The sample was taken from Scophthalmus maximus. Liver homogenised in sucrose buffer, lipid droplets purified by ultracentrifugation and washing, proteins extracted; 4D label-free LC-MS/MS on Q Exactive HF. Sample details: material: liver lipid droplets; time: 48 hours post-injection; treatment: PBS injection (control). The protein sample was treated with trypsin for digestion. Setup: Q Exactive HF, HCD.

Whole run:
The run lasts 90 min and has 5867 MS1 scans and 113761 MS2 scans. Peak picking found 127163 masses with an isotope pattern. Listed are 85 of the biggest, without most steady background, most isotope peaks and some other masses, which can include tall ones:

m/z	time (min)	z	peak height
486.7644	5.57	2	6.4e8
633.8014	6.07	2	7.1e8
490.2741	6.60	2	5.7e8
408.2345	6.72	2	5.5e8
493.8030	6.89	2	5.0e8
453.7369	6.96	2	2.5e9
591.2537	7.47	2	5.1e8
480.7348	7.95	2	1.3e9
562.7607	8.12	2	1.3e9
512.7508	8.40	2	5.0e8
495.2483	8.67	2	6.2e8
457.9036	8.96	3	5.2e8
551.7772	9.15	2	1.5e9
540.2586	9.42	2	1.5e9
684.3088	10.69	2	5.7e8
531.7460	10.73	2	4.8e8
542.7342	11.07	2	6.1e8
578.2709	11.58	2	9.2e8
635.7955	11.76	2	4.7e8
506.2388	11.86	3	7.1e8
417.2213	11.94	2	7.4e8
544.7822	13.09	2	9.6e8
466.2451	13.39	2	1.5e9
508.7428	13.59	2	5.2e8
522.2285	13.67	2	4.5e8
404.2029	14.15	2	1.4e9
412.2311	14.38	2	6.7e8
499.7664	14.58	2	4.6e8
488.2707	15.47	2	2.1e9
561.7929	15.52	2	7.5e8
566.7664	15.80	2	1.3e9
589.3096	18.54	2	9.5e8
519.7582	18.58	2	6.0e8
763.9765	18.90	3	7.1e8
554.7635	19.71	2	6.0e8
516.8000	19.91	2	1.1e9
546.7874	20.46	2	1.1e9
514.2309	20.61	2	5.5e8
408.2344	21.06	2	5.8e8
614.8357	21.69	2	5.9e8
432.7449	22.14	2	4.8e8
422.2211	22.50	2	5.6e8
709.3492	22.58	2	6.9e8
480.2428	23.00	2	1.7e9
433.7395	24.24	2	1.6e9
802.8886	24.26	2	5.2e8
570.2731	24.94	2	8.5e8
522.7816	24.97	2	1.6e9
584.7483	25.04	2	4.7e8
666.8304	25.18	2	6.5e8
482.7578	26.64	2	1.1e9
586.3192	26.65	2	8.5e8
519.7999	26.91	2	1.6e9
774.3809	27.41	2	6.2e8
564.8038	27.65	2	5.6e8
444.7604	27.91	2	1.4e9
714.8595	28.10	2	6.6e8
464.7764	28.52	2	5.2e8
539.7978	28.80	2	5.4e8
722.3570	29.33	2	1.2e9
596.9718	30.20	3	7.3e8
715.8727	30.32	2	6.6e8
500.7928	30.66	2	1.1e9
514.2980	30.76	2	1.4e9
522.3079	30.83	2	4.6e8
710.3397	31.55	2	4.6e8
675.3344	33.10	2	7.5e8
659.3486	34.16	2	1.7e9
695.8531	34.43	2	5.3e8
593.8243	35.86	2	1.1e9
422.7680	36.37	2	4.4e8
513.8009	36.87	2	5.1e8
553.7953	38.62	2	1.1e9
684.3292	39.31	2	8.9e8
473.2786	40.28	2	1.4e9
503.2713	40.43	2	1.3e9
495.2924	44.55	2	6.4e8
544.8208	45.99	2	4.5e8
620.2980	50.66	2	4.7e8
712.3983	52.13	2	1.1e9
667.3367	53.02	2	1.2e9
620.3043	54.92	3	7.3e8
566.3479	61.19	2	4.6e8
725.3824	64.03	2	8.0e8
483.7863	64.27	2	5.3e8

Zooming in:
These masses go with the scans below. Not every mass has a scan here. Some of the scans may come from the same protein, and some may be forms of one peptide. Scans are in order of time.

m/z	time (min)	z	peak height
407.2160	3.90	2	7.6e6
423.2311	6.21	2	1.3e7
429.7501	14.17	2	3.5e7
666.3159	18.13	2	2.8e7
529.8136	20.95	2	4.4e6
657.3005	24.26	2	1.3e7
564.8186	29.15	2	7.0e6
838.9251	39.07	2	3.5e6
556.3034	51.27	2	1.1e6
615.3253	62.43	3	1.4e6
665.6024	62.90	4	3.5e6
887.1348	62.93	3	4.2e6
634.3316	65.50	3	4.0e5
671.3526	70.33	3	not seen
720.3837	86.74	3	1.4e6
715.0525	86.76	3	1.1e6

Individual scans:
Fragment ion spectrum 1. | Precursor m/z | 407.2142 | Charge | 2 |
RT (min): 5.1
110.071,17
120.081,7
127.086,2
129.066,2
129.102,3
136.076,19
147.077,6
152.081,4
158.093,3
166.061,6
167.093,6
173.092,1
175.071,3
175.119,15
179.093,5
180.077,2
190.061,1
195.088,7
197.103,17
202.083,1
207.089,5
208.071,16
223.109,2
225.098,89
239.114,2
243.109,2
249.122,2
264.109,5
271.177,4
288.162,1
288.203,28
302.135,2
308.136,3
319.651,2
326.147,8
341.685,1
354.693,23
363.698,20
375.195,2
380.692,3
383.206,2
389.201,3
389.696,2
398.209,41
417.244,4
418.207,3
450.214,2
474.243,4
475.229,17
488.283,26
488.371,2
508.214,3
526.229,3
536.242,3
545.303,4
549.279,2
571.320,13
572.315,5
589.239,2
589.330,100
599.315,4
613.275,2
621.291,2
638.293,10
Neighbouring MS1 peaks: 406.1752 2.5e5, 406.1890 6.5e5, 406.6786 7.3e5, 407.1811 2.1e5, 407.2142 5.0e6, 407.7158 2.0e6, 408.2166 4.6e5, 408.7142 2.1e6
Peak assignments: 175.119 (y1) | 288.203 (y2) | 417.244 (y3) | 488.283 (y4) | 589.330 (y5) | 363.698 (y6²⁺) | 225.098 (b2) | 326.147 (b3) | 526.229 (b5) | 158.093 (y1-NH3) | 271.177 (y2-NH3) | 571.320 (y5-H2O) | 354.693 (y6-H2O²⁺) | 207.089 (b2-H2O) | 308.136 (b3-H2O) | 508.214 (b5-H2O) | 197.103 (a2) | 398.209 (prec-H2O²⁺) | 173.092 (internal TA) | 239.114 (internal HT) | 302.135 (internal TAE) | 110.071 (Imm-H)
Candidate: SHTAELR
Confidence: 99%
From: Vigilin (F2P81_006103, A0A6A4TI94)

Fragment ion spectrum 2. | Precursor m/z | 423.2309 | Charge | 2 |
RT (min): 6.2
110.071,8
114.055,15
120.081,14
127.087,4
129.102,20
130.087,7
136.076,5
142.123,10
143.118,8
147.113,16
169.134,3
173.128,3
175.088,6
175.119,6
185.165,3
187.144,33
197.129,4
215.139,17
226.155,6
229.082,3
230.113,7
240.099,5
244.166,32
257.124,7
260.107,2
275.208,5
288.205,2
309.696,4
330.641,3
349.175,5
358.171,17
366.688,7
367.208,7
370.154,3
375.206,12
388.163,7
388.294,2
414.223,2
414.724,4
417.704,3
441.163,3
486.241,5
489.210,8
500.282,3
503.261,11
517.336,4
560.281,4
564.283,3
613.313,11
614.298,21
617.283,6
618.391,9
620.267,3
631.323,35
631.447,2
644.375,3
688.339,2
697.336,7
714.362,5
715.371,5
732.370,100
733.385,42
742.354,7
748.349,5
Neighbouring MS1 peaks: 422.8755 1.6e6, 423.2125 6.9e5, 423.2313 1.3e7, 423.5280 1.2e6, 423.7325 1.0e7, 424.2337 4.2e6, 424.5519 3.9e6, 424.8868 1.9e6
Peak assignments: 147.113 (y1) | 244.166 (y2) | 375.206 (y3) | 503.261 (y4) | 631.323 (y5) | 732.370 (y6) | 366.688 (y6²⁺) | 215.139 (b2) | 129.102 (y1-H2O) | 130.087 (y1-NH3) | 226.155 (y2-H2O) | 486.241 (y4-NH3) | 614.298 (y5-NH3) | 714.362 (y6-H2O) | 197.129 (b2-H2O) | 187.144 (a2) | 414.223 (prec-H2O²⁺) | 230.113 (internal TQ) | 257.124 (internal QQ) | 260.107 (internal QM) | 358.171 (internal TQQ) | 388.163 (internal QQM) | 489.210 (internal TQQM)
Candidate: ITQQMPK
Confidence: 95%
From: Vigilin (F2P81_006103, A0A6A4TI94)

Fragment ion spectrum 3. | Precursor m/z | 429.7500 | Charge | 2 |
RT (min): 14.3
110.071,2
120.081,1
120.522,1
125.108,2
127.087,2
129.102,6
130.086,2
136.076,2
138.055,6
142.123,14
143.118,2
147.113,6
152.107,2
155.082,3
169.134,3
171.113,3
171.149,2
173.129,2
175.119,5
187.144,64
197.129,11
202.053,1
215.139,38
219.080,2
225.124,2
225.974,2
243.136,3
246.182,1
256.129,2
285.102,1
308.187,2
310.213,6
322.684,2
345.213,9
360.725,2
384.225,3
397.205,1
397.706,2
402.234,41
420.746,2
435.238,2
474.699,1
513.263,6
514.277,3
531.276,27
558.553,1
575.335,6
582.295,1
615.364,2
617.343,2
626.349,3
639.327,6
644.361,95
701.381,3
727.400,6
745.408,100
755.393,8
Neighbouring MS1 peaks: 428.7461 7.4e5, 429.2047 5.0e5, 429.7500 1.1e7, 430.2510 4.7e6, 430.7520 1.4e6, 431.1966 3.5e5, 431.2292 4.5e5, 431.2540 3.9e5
Peak assignments: 147.113 (y1) | 345.213 (y3) | 402.234 (y4) | 531.276 (y5) | 644.361 (y6) | 322.684 (y6²⁺) | 745.408 (y7) | 215.139 (b2) | 129.102 (y1-H2O) | 130.086 (y1-NH3) | 384.225 (y4-H2O) | 513.263 (y5-H2O) | 626.349 (y6-H2O) | 727.400 (y7-H2O) | 197.129 (b2-H2O) | 310.213 (b3-H2O) | 187.144 (a2) | 420.746 (prec-H2O²⁺) | 127.087 (internal GP-CO) | 155.082 (internal GP) | 225.124 (internal LE-H2O) | 243.136 (internal LE) | 256.129 (internal GPT) | 397.205 (internal LEGP)
Candidate: ITLEGPTK
Confidence: 99%
From: Vigilin (F2P81_006103, A0A6A4TI94)

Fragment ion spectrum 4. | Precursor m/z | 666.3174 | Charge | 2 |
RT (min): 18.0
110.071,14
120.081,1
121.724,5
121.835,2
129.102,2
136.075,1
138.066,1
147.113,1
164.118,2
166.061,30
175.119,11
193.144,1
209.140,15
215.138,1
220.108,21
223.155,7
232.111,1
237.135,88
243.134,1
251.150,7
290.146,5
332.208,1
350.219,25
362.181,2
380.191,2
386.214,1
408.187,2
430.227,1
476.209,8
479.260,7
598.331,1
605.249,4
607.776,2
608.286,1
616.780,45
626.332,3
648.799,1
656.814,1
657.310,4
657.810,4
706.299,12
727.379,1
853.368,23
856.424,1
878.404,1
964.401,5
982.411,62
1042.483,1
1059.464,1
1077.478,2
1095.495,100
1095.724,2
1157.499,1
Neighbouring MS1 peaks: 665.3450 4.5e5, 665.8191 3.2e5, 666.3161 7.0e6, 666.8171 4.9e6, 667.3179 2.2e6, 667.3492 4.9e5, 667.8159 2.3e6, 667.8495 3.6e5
Peak assignments: 175.119 (y1) | 290.146 (y2) | 476.209 (y4) | 605.249 (y5) | 706.299 (y6) | 853.368 (y7) | 982.411 (y8) | 1095.495 (y9) | 616.780 (y10²⁺) | 237.135 (b2) | 350.219 (b3) | 479.260 (b4) | 626.332 (b5) | 727.379 (b6) | 856.424 (b7) | 1042.483 (b9) | 964.401 (y8-H2O) | 1077.478 (y9-H2O) | 607.776 (y10-H2O²⁺) | 332.208 (b3-H2O) | 209.140 (a2) | 598.331 (a5) | 657.310 (prec-H2O²⁺) | 215.138 (internal IE-CO) | 223.155 (internal HI-CO) | 243.134 (internal IE) | 251.150 (internal HI) | 362.181 (internal HIE-H2O) | 380.191 (internal HIE) | 110.071 (Imm-H) | 120.081 (Imm-F) | 657.810 (prec-H2O²⁺+i)
Candidate: VHIEFTEGEDR
Confidence: 99%
From: Vigilin (F2P81_006103, A0A6A4TI94)

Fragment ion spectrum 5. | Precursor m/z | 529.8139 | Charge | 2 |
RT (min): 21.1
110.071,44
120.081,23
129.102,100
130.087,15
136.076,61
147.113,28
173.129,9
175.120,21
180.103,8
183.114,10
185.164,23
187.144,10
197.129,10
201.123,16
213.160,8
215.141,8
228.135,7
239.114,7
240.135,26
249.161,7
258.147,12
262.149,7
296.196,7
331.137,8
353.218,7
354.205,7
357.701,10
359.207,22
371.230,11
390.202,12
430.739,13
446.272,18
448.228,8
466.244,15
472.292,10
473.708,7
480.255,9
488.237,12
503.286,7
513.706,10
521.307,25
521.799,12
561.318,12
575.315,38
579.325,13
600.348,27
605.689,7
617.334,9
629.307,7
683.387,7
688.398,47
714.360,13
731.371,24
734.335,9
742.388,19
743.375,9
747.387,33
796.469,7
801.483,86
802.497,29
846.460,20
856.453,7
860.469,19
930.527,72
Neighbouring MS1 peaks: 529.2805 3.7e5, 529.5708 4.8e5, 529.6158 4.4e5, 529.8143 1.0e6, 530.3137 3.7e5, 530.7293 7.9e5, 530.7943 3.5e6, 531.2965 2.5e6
Peak assignments: 175.120 (y1) | 262.149 (y2) | 446.272 (y4) | 575.315 (y5) | 688.398 (y6) | 801.483 (y7) | 930.527 (y8) | 258.147 (b2) | 371.230 (b3) | 240.135 (b2-H2O) | 353.218 (b3-H2O) | 354.205 (b3-NH3)
Candidate: KELLELASR
Confidence: 99%
From: Vigilin (F2P81_006103, A0A6A4TI94)
Probably mixed in: LNHTIYINNLNEK/3 at m/z 529.28, with 147.113 (y1) | 228.135 (b2) | 390.202 (y3) | 466.244 (b4) | 503.286 (y4) | 579.325 (b5) | 731.371 (y6) | 742.388 (b6)

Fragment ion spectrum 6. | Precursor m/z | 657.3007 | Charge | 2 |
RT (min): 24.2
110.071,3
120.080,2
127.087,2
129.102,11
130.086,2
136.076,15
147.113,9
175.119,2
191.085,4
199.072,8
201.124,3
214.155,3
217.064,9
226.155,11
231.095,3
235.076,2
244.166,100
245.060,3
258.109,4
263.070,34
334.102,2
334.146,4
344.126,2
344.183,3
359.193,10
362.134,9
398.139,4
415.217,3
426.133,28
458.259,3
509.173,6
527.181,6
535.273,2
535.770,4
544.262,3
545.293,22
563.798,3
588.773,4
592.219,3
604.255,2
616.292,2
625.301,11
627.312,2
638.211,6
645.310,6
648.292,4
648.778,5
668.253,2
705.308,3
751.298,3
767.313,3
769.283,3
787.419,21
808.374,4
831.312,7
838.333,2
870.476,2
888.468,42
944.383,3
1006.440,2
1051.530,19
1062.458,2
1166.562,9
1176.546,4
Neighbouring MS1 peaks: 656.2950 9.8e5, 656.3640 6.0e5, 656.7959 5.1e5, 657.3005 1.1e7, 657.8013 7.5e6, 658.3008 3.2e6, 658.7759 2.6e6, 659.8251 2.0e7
Peak assignments: 147.113 (y1) | 244.166 (y2) | 359.193 (y3) | 458.259 (y4) | 545.293 (y5) | 787.419 (y7) | 888.468 (y8) | 1051.530 (y9) | 1166.562 (y10) | 263.070 (b2) | 426.133 (b3) | 527.181 (b4) | 129.102 (y1-H2O) | 130.086 (y1-NH3) | 226.155 (y2-H2O) | 199.072 (b2-CH4SO) | 245.060 (b2-H2O) | 362.134 (b3-CH4SO) | 509.173 (b4-H2O) | 638.211 (b5-H2O) | 705.308 (b6-CH4SO) | 751.298 (b6-H2O) | 838.333 (b7-H2O) | 1006.440 (b9-CH4SO) | 235.076 (a2) | 398.139 (a3) | 625.301 (prec-CH4SO²⁺) | 648.292 (prec-H2O²⁺) | 201.124 (internal IS) | 344.183 (internal TEI) | 415.217 (internal ISVD) | 136.076 (Imm-Y)
Candidate: M[Oxidation]DYTEISVDPK
Confidence: 99%
From: Vigilin (F2P81_006103, A0A6A4TI94)

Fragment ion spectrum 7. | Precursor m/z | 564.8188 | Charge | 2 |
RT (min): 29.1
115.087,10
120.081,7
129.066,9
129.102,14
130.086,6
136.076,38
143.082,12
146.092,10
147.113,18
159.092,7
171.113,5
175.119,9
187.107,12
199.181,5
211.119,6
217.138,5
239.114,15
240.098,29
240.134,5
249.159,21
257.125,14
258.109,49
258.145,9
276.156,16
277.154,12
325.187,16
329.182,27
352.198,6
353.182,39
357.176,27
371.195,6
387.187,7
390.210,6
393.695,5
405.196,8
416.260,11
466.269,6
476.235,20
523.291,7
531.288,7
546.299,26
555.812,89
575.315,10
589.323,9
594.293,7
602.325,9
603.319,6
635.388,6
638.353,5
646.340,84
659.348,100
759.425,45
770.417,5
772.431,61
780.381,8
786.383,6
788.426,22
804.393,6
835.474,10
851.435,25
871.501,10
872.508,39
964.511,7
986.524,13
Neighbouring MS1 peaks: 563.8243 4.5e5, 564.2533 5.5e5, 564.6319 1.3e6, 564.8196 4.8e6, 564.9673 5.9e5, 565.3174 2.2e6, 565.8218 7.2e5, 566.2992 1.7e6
Peak assignments: 147.113 (y1) | 276.156 (y2) | 405.196 (y3) | 476.235 (y4) | 589.323 (y5) | 646.340 (y6) | 759.425 (y7) | 872.508 (y8) | 257.125 (b2) | 129.102 (y1-H2O) | 130.086 (y1-NH3) | 258.145 (y2-H2O) | 387.187 (y3-H2O) | 239.114 (b2-H2O) | 240.098 (b2-NH3) | 352.198 (b3-H2O) | 353.182 (b3-NH3) | 466.269 (b4-NH3) | 523.291 (b5-NH3) | 635.388 (b6-H2O) | 835.474 (b8-H2O) | 964.511 (b9-H2O) | 555.812 (prec-H2O²⁺) | 171.113 (internal LG) | 371.195 (internal GLAE)
Candidate: QQLLGLAEEK
Confidence: 99%
From: Vigilin (F2P81_006103, A0A6A4TI94)
Probably mixed in: AADVIGADALGR/2 at m/z 564.80, with 143.082 (b2) | 175.119 (y1) | 258.109 (b3) | 357.176 (b4) | 416.260 (y4) | 531.288 (y5) | 602.325 (y6) | 659.348 (y7) | 772.431 (y8) | 871.501 (y9) | 986.524 (y10)

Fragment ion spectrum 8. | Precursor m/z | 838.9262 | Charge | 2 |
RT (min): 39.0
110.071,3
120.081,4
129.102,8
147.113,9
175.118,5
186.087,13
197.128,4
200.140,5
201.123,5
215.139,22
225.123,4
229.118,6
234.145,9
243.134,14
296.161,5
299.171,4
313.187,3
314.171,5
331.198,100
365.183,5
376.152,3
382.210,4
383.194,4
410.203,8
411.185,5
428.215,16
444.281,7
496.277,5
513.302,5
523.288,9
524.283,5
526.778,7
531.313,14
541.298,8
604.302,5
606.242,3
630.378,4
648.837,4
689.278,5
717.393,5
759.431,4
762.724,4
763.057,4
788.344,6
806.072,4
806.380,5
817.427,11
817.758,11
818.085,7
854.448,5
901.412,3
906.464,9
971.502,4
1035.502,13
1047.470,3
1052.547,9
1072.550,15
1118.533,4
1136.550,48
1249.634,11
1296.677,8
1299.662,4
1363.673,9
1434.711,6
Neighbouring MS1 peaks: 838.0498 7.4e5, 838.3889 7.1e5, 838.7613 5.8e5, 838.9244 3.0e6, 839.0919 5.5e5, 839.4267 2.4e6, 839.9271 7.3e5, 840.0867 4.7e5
Peak assignments: 147.113 (y1) | 234.145 (y2) | 331.198 (y3) | 444.281 (y4) | 531.313 (y5) | 630.378 (y6) | 759.431 (y7) | 906.464 (y8) | 1035.502 (y9) | 1136.550 (y10) | 1249.634 (y11) | 1363.673 (y12) | 1434.711 (y13) | 243.134 (b2) | 314.171 (b3) | 428.215 (b4) | 541.298 (b5) | 1047.470 (b9) | 129.102 (y1-H2O) | 313.187 (y3-H2O) | 513.302 (y5-H2O) | 971.502 (y9-CH4SO) | 1072.550 (y10-CH4SO) | 1118.533 (y10-H2O) | 225.123 (b2-H2O) | 296.161 (b3-H2O) | 410.203 (b4-H2O) | 411.185 (b4-NH3) | 523.288 (b5-H2O) | 215.139 (a2) | 186.087 (internal AN) | 201.123 (internal SI) | 229.118 (internal EV) | 299.171 (internal LAN) | 376.152 (internal M[Oxidation]EV)
Candidate: ELANITEM[Oxidation]EVSIPSK
Confidence: 99%
From: Vigilin (F2P81_006103, A0A6A4TI94)

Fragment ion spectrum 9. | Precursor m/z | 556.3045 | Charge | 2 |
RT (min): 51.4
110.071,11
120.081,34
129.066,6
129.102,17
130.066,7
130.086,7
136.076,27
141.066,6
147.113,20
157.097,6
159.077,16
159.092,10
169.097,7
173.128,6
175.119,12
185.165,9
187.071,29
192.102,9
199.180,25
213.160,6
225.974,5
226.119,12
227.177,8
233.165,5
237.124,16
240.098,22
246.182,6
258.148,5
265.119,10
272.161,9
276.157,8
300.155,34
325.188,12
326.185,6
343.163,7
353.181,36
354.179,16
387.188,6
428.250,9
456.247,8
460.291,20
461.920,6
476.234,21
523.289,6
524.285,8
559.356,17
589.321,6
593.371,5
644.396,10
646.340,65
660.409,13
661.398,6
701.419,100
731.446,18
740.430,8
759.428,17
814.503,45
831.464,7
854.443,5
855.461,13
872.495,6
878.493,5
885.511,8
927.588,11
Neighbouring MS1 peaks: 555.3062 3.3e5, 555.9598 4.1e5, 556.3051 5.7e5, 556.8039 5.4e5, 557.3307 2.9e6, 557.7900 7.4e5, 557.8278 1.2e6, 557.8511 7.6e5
Against scan 7, the neutral mass is about 17.03 Da lighter. Shared peaks include scan 7's y1, y2, y4, y5, y6 and y7. Moved by the same mass: that scan's b2 to 240.098.
Peak assignments: 147.113 (y1) | 276.157 (y2) | 476.234 (y4) | 589.321 (y5) | 646.340 (y6) | 759.428 (y7) | 240.098 (b2) | 353.181 (b3) | 523.289 (b5) | 129.102 (y1-H2O) | 130.086 (y1-NH3) | 258.148 (y2-H2O) | 387.188 (y3-H2O) | 428.250 (y8-NH3²⁺) | 325.188 (a3)
Candidate: [Gln->pyro-Glu]-QQLLGLAEEK
Confidence: 99%
From: Vigilin (F2P81_006103, A0A6A4TI94)

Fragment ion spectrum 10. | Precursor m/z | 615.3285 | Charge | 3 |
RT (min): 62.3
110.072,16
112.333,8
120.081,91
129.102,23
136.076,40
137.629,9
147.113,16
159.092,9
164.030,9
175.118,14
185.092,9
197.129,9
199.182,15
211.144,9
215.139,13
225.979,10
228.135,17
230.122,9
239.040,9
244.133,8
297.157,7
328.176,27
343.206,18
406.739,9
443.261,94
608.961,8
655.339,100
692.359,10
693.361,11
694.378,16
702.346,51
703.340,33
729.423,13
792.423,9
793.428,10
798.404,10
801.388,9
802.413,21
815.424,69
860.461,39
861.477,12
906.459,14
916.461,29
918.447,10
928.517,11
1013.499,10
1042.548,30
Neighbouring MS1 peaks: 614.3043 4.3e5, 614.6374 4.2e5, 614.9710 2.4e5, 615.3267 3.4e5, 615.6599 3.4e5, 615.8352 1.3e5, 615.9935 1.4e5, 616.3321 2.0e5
Peak assignments: 147.113 (y1) | 443.261 (y4) | 655.339 (y6) | 328.176 (y6²⁺) | 802.413 (y7) | 916.461 (y8) | 244.133 (b2) | 702.346 (b6) | 815.424 (b7) | 928.517 (b8) | 1042.548 (b9) | 129.102 (y1-H2O) | 792.423 (y14-NH3²⁺) | 798.404 (b7-NH3) | 692.359 (b12-H2O²⁺) | 228.135 (internal IN) | 297.157 (internal PAQ) | 120.081 (Imm-F)
Candidate: DKFPDVIINFPDPAQK
Confidence: 90%
From: Vigilin (F2P81_006103, A0A6A4TI94)

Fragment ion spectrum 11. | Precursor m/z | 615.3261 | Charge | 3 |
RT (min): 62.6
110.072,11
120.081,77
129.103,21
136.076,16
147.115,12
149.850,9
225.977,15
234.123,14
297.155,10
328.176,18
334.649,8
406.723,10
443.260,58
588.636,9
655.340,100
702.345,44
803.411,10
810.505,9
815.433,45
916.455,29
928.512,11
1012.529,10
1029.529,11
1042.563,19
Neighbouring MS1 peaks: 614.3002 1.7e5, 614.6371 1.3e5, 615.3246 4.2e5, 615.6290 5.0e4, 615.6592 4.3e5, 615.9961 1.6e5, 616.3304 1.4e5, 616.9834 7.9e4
The same precursor as scan 10 and at about the same time. Shared peaks include scan 10's b7, b8, b9, y1, y4, y6, y6²⁺ and y8.
Peak assignments: 147.115 (y1) | 443.260 (y4) | 655.340 (y6) | 328.176 (y6²⁺) | 916.455 (y8) | 1029.529 (y9) | 702.345 (b6) | 815.433 (b7) | 928.512 (b8) | 1042.563 (b9) | 129.103 (y1-H2O) | 1012.529 (y9-NH3) | 297.155 (internal PAQ) | 120.081 (Imm-F)
Candidate: DKFPDVIINFPDPAQK
Confidence: 90%
From: Vigilin (F2P81_006103, A0A6A4TI94)

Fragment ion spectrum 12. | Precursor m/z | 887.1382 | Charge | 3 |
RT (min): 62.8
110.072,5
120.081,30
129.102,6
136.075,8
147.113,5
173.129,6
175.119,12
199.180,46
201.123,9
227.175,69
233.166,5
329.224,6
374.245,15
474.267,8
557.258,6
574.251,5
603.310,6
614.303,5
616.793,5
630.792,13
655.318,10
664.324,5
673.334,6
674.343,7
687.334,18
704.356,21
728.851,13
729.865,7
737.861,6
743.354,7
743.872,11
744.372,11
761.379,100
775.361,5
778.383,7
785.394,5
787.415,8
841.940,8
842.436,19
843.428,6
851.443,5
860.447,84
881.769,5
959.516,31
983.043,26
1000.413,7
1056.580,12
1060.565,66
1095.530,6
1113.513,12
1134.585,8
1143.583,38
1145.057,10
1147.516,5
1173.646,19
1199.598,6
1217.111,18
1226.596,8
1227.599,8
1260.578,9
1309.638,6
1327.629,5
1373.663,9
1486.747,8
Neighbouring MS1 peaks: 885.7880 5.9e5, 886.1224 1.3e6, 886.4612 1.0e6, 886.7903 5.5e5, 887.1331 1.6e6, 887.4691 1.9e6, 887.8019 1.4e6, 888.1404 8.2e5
Peak assignments: 175.119 (y1) | 474.267 (y4) | 603.310 (y5) | 704.356 (y6) | 761.379 (y7) | 860.447 (y8) | 959.516 (y9) | 1060.565 (y10) | 1173.646 (y11) | 1143.583 (y21²⁺) | 1217.111 (y22²⁺) | 227.175 (b2) | 374.245 (b3) | 1373.663 (b12) | 687.334 (b12²⁺) | 1486.747 (b13) | 743.872 (b13²⁺) | 842.436 (y8-H2O) | 843.428 (y8-NH3) | 1226.596 (b11-H2O) | 1227.599 (b11-NH3) | 614.303 (b11-NH3²⁺) | 841.940 (b15-H2O²⁺) | 199.180 (a2) | 173.129 (internal TV-CO) | 201.123 (internal TV) | 120.081 (Imm-F) | 744.372 (b13²⁺+i)
Candidate: IIFPTADDKDQELITVVGTEEAVR
Confidence: 90%
From: Vigilin (F2P81_006103, A0A6A4TI94)

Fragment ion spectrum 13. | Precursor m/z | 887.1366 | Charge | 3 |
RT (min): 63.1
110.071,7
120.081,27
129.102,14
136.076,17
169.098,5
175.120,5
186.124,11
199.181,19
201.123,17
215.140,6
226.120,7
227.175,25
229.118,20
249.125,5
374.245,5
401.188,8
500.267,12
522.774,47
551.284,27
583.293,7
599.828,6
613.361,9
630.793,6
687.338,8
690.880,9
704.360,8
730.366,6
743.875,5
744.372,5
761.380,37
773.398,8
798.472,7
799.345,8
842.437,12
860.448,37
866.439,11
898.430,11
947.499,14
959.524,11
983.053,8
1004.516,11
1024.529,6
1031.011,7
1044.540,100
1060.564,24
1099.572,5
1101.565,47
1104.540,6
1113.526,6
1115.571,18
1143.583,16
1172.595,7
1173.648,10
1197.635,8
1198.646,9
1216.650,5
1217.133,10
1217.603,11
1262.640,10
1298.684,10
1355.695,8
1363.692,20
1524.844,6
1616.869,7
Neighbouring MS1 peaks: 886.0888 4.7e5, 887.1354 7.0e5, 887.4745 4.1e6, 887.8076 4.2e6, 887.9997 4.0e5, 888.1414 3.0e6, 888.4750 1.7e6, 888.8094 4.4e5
Same precursor as scan 12 and at about the same time. The peaks in common include that scan's y6, y7, y8, y9, y10, y11, y21²⁺ and y22²⁺.
Peak assignments: 175.120 (y1) | 704.360 (y6) | 761.380 (y7) | 860.448 (y8) | 959.524 (y9) | 1060.564 (y10) | 1173.648 (y11) | 1044.540 (y19²⁺) | 1143.583 (y21²⁺) | 1217.133 (y22²⁺) | 227.175 (b2) | 374.245 (b3) | 687.338 (b12²⁺) | 743.875 (b13²⁺) | 842.437 (y8-H2O) | 199.181 (a2) | 201.123 (internal TV) | 215.140 (internal IT) | 120.081 (Imm-F) | 744.372 (b13²⁺+i)
Candidate: IIFPTADDKDQELITVVGTEEAVR
Confidence: 90%
From: Vigilin (F2P81_006103, A0A6A4TI94)

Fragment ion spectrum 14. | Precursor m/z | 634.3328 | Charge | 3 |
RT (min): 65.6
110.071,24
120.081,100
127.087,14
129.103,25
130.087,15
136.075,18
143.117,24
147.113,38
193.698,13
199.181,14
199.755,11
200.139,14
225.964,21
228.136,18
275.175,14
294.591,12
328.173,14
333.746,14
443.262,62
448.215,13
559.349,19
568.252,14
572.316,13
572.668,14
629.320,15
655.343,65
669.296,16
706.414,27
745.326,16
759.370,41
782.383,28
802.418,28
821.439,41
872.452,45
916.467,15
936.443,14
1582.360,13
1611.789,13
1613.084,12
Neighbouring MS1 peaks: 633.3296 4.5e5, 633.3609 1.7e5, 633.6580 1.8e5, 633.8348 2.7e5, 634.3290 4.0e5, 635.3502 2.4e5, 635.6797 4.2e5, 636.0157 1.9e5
Relative to scan 10, the neutral mass is about 57.01 Da heavier. Shared peaks include that scan's y1, y4, y6, y6²⁺, y7 and y8. Moved by the same mass: that scan's b6 to 759.370, b7 to 872.452.
Peak assignments: 147.113 (y1) | 275.175 (y2) | 443.262 (y4) | 655.343 (y6) | 328.173 (y6²⁺) | 802.418 (y7) | 916.467 (y8) | 448.215 (b3) | 759.370 (b6) | 872.452 (b7) | 129.103 (y1-H2O) | 130.087 (y1-NH3) | 200.139 (internal IN-CO) | 228.136 (internal IN) | 120.081 (Imm-F)
Candidate: [Carbamidomethyl]-DKFPDVIINFPDPAQK
Confidence: 65%
Other contenders: DK[Carbamidomethyl]FPDVIINFPDPAQK, probability 5%
Too few site-determining ions to place the modification firmly.
From: Vigilin (F2P81_006103, A0A6A4TI94), if the peptide is right

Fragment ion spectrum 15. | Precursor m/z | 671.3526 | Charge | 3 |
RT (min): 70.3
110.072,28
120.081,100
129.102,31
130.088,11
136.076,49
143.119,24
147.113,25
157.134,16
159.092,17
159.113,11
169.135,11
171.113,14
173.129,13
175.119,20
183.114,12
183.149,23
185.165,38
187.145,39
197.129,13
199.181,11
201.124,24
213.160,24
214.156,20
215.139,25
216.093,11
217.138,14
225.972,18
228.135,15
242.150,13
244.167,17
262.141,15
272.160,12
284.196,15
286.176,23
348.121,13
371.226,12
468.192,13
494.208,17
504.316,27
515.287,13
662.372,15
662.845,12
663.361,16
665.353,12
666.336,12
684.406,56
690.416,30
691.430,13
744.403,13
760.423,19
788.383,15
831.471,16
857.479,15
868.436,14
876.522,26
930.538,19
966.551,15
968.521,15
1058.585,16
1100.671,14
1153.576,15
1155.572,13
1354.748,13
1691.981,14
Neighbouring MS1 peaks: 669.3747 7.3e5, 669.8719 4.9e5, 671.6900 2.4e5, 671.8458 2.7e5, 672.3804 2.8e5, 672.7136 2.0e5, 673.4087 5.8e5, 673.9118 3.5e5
Peak assignments: 147.113 (y1) | 504.316 (y4) | 690.416 (y6) | 876.522 (y8) | 213.160 (b2) | 284.196 (b3) | 788.383 (b7) | 129.102 (y1-H2O) | 130.088 (y1-NH3) | 185.165 (a2) | 665.353 (prec-H2O³⁺) | 286.176 (internal VSV) | 348.121 (internal AEM[Oxidation]) | 120.081 (Imm-F)
Candidate: IVAEM[Oxidation]VENSFSVSVPIFK
Confidence: 85%
From: Vigilin (F2P81_006103, A0A6A4TI94)

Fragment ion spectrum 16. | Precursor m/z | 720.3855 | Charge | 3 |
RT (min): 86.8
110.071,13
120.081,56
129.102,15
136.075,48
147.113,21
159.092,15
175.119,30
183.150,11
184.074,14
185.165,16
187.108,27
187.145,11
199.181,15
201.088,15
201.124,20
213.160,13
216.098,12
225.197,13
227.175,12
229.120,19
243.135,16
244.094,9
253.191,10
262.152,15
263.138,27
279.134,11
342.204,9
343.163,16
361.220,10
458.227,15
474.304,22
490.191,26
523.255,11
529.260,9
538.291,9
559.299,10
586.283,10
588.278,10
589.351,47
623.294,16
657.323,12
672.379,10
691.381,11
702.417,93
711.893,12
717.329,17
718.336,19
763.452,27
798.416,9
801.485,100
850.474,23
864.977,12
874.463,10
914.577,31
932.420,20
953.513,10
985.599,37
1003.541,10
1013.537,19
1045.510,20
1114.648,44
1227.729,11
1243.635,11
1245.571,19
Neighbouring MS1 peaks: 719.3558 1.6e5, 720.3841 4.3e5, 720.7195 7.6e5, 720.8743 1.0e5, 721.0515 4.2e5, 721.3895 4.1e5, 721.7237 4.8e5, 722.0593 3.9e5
Peak assignments: 175.119 (y1) | 262.152 (y2) | 361.220 (y3) | 474.304 (y4) | 702.417 (y6) | 801.485 (y7) | 914.577 (y8) | 985.599 (y9) | 1114.648 (y10) | 1227.729 (y11) | 343.163 (b3) | 490.191 (b4) | 717.329 (b6) | 932.420 (b8) | 1045.510 (b9) | 1245.571 (b11) | 187.108 (a2) | 185.165 (internal IV-CO) | 201.088 (internal EA) | 213.160 (internal IV) | 216.098 (internal QS) | 243.135 (internal IE) | 458.227 (internal SQIE)
Candidate: DVQM[Oxidation]VQSQIEAIVLDLVSR
Confidence: 99%
From: Vigilin (F2P81_006103, A0A6A4TI94)
Probably mixed in: VEITC[Carbamidomethyl]TIVTEYSGGTFLLR/3 at m/z 720.37, with 229.120 (b2) | 342.204 (b3) | 763.452 (y7) | 850.474 (y8) | 1013.537 (y9) | 1243.635 (y11)

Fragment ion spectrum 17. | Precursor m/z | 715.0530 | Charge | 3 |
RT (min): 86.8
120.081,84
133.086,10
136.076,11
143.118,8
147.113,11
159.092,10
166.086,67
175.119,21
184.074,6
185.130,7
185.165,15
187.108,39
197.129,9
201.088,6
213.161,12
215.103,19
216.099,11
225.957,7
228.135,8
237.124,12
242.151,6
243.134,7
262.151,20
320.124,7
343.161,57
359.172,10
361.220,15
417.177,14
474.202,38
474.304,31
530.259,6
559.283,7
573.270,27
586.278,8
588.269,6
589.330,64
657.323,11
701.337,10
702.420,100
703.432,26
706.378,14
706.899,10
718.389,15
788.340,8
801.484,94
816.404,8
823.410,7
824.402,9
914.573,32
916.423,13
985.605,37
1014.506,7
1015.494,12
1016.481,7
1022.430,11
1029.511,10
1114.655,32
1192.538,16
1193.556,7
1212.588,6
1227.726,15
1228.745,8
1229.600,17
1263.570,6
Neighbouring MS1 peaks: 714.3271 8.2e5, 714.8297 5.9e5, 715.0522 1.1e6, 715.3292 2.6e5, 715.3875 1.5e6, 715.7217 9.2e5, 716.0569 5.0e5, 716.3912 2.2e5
Compared with scan 16, the neutral mass is about 16.00 Da lighter. Shared peaks include scan 16's y3, y4, y6, y7, y8, y9, y10 and y11. Moved by the same mass: that scan's b4 to 474.202, b6 to 701.337, b8 to 916.423, b9 to 1029.511, b11 to 1229.600.
Peak assignments: 175.119 (y1) | 262.151 (y2) | 361.220 (y3) | 474.304 (y4) | 589.330 (y5) | 702.420 (y6) | 801.484 (y7) | 914.573 (y8) | 985.605 (y9) | 1114.655 (y10) | 1227.726 (y11) | 215.103 (b2) | 343.161 (b3) | 474.202 (b4) | 573.270 (b5) | 701.337 (b6) | 916.423 (b8) | 1029.511 (b9) | 1229.600 (b11) | 187.108 (a2) | 185.130 (internal AI) | 185.165 (internal IV-CO) | 201.088 (internal EA) | 213.161 (internal IV) | 216.099 (internal QS) | 228.135 (internal VQ) | 242.151 (internal QI) | 243.134 (internal IE) | 359.172 (internal VQM)
Candidate: DVQMVQSQIEAIVLDLVSR
Confidence: 99%
From: Vigilin (F2P81_006103, A0A6A4TI94)

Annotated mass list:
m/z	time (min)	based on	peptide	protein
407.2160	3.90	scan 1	SHTAELR	Vigilin (A0A6A4TI94)
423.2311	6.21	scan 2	ITQQMPK	Vigilin (A0A6A4TI94)
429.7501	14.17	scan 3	ITLEGPTK	Vigilin (A0A6A4TI94)
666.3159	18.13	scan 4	VHIEFTEGEDR	Vigilin (A0A6A4TI94)
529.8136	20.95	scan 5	KELLELASR	Vigilin (A0A6A4TI94)
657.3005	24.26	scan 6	M[Oxidation]DYTEISVDPK	Vigilin (A0A6A4TI94)
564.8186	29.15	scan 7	QQLLGLAEEK	Vigilin (A0A6A4TI94)
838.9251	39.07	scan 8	ELANITEM[Oxidation]EVSIPSK	Vigilin (A0A6A4TI94)
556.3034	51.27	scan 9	[Gln->pyro-Glu]-QQLLGLAEEK	Vigilin (A0A6A4TI94)
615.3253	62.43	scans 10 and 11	DKFPDVIINFPDPAQK	Vigilin (A0A6A4TI94)
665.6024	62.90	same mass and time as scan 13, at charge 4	IIFPTADDKDQELITVVGTEEAVR	Vigilin (A0A6A4TI94)
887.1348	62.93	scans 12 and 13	IIFPTADDKDQELITVVGTEEAVR	Vigilin (A0A6A4TI94)
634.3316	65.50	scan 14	[Carbamidomethyl]-DKFPDVIINFPDPAQK (uncertain)	Vigilin (A0A6A4TI94), if the peptide is right
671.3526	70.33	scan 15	IVAEM[Oxidation]VENSFSVSVPIFK	Vigilin (A0A6A4TI94)
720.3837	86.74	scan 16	DVQM[Oxidation]VQSQIEAIVLDLVSR	Vigilin (A0A6A4TI94)
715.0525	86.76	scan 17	DVQMVQSQIEAIVLDLVSR	Vigilin (A0A6A4TI94)

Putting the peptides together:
- Scans 1, 2, 3, 4, 5, 6, 7, 8, 9, 10, 11, 12, 13, 15, 16 and 17: 12 peptides of Vigilin (F2P81_006103, A0A6A4TI94). These scans cover residues 402-457, 507-515, 547-562, 585-602, 661-675, 726-735, 739-745 and 773-796 of its 1341 residues. Scan 14 may belong here too.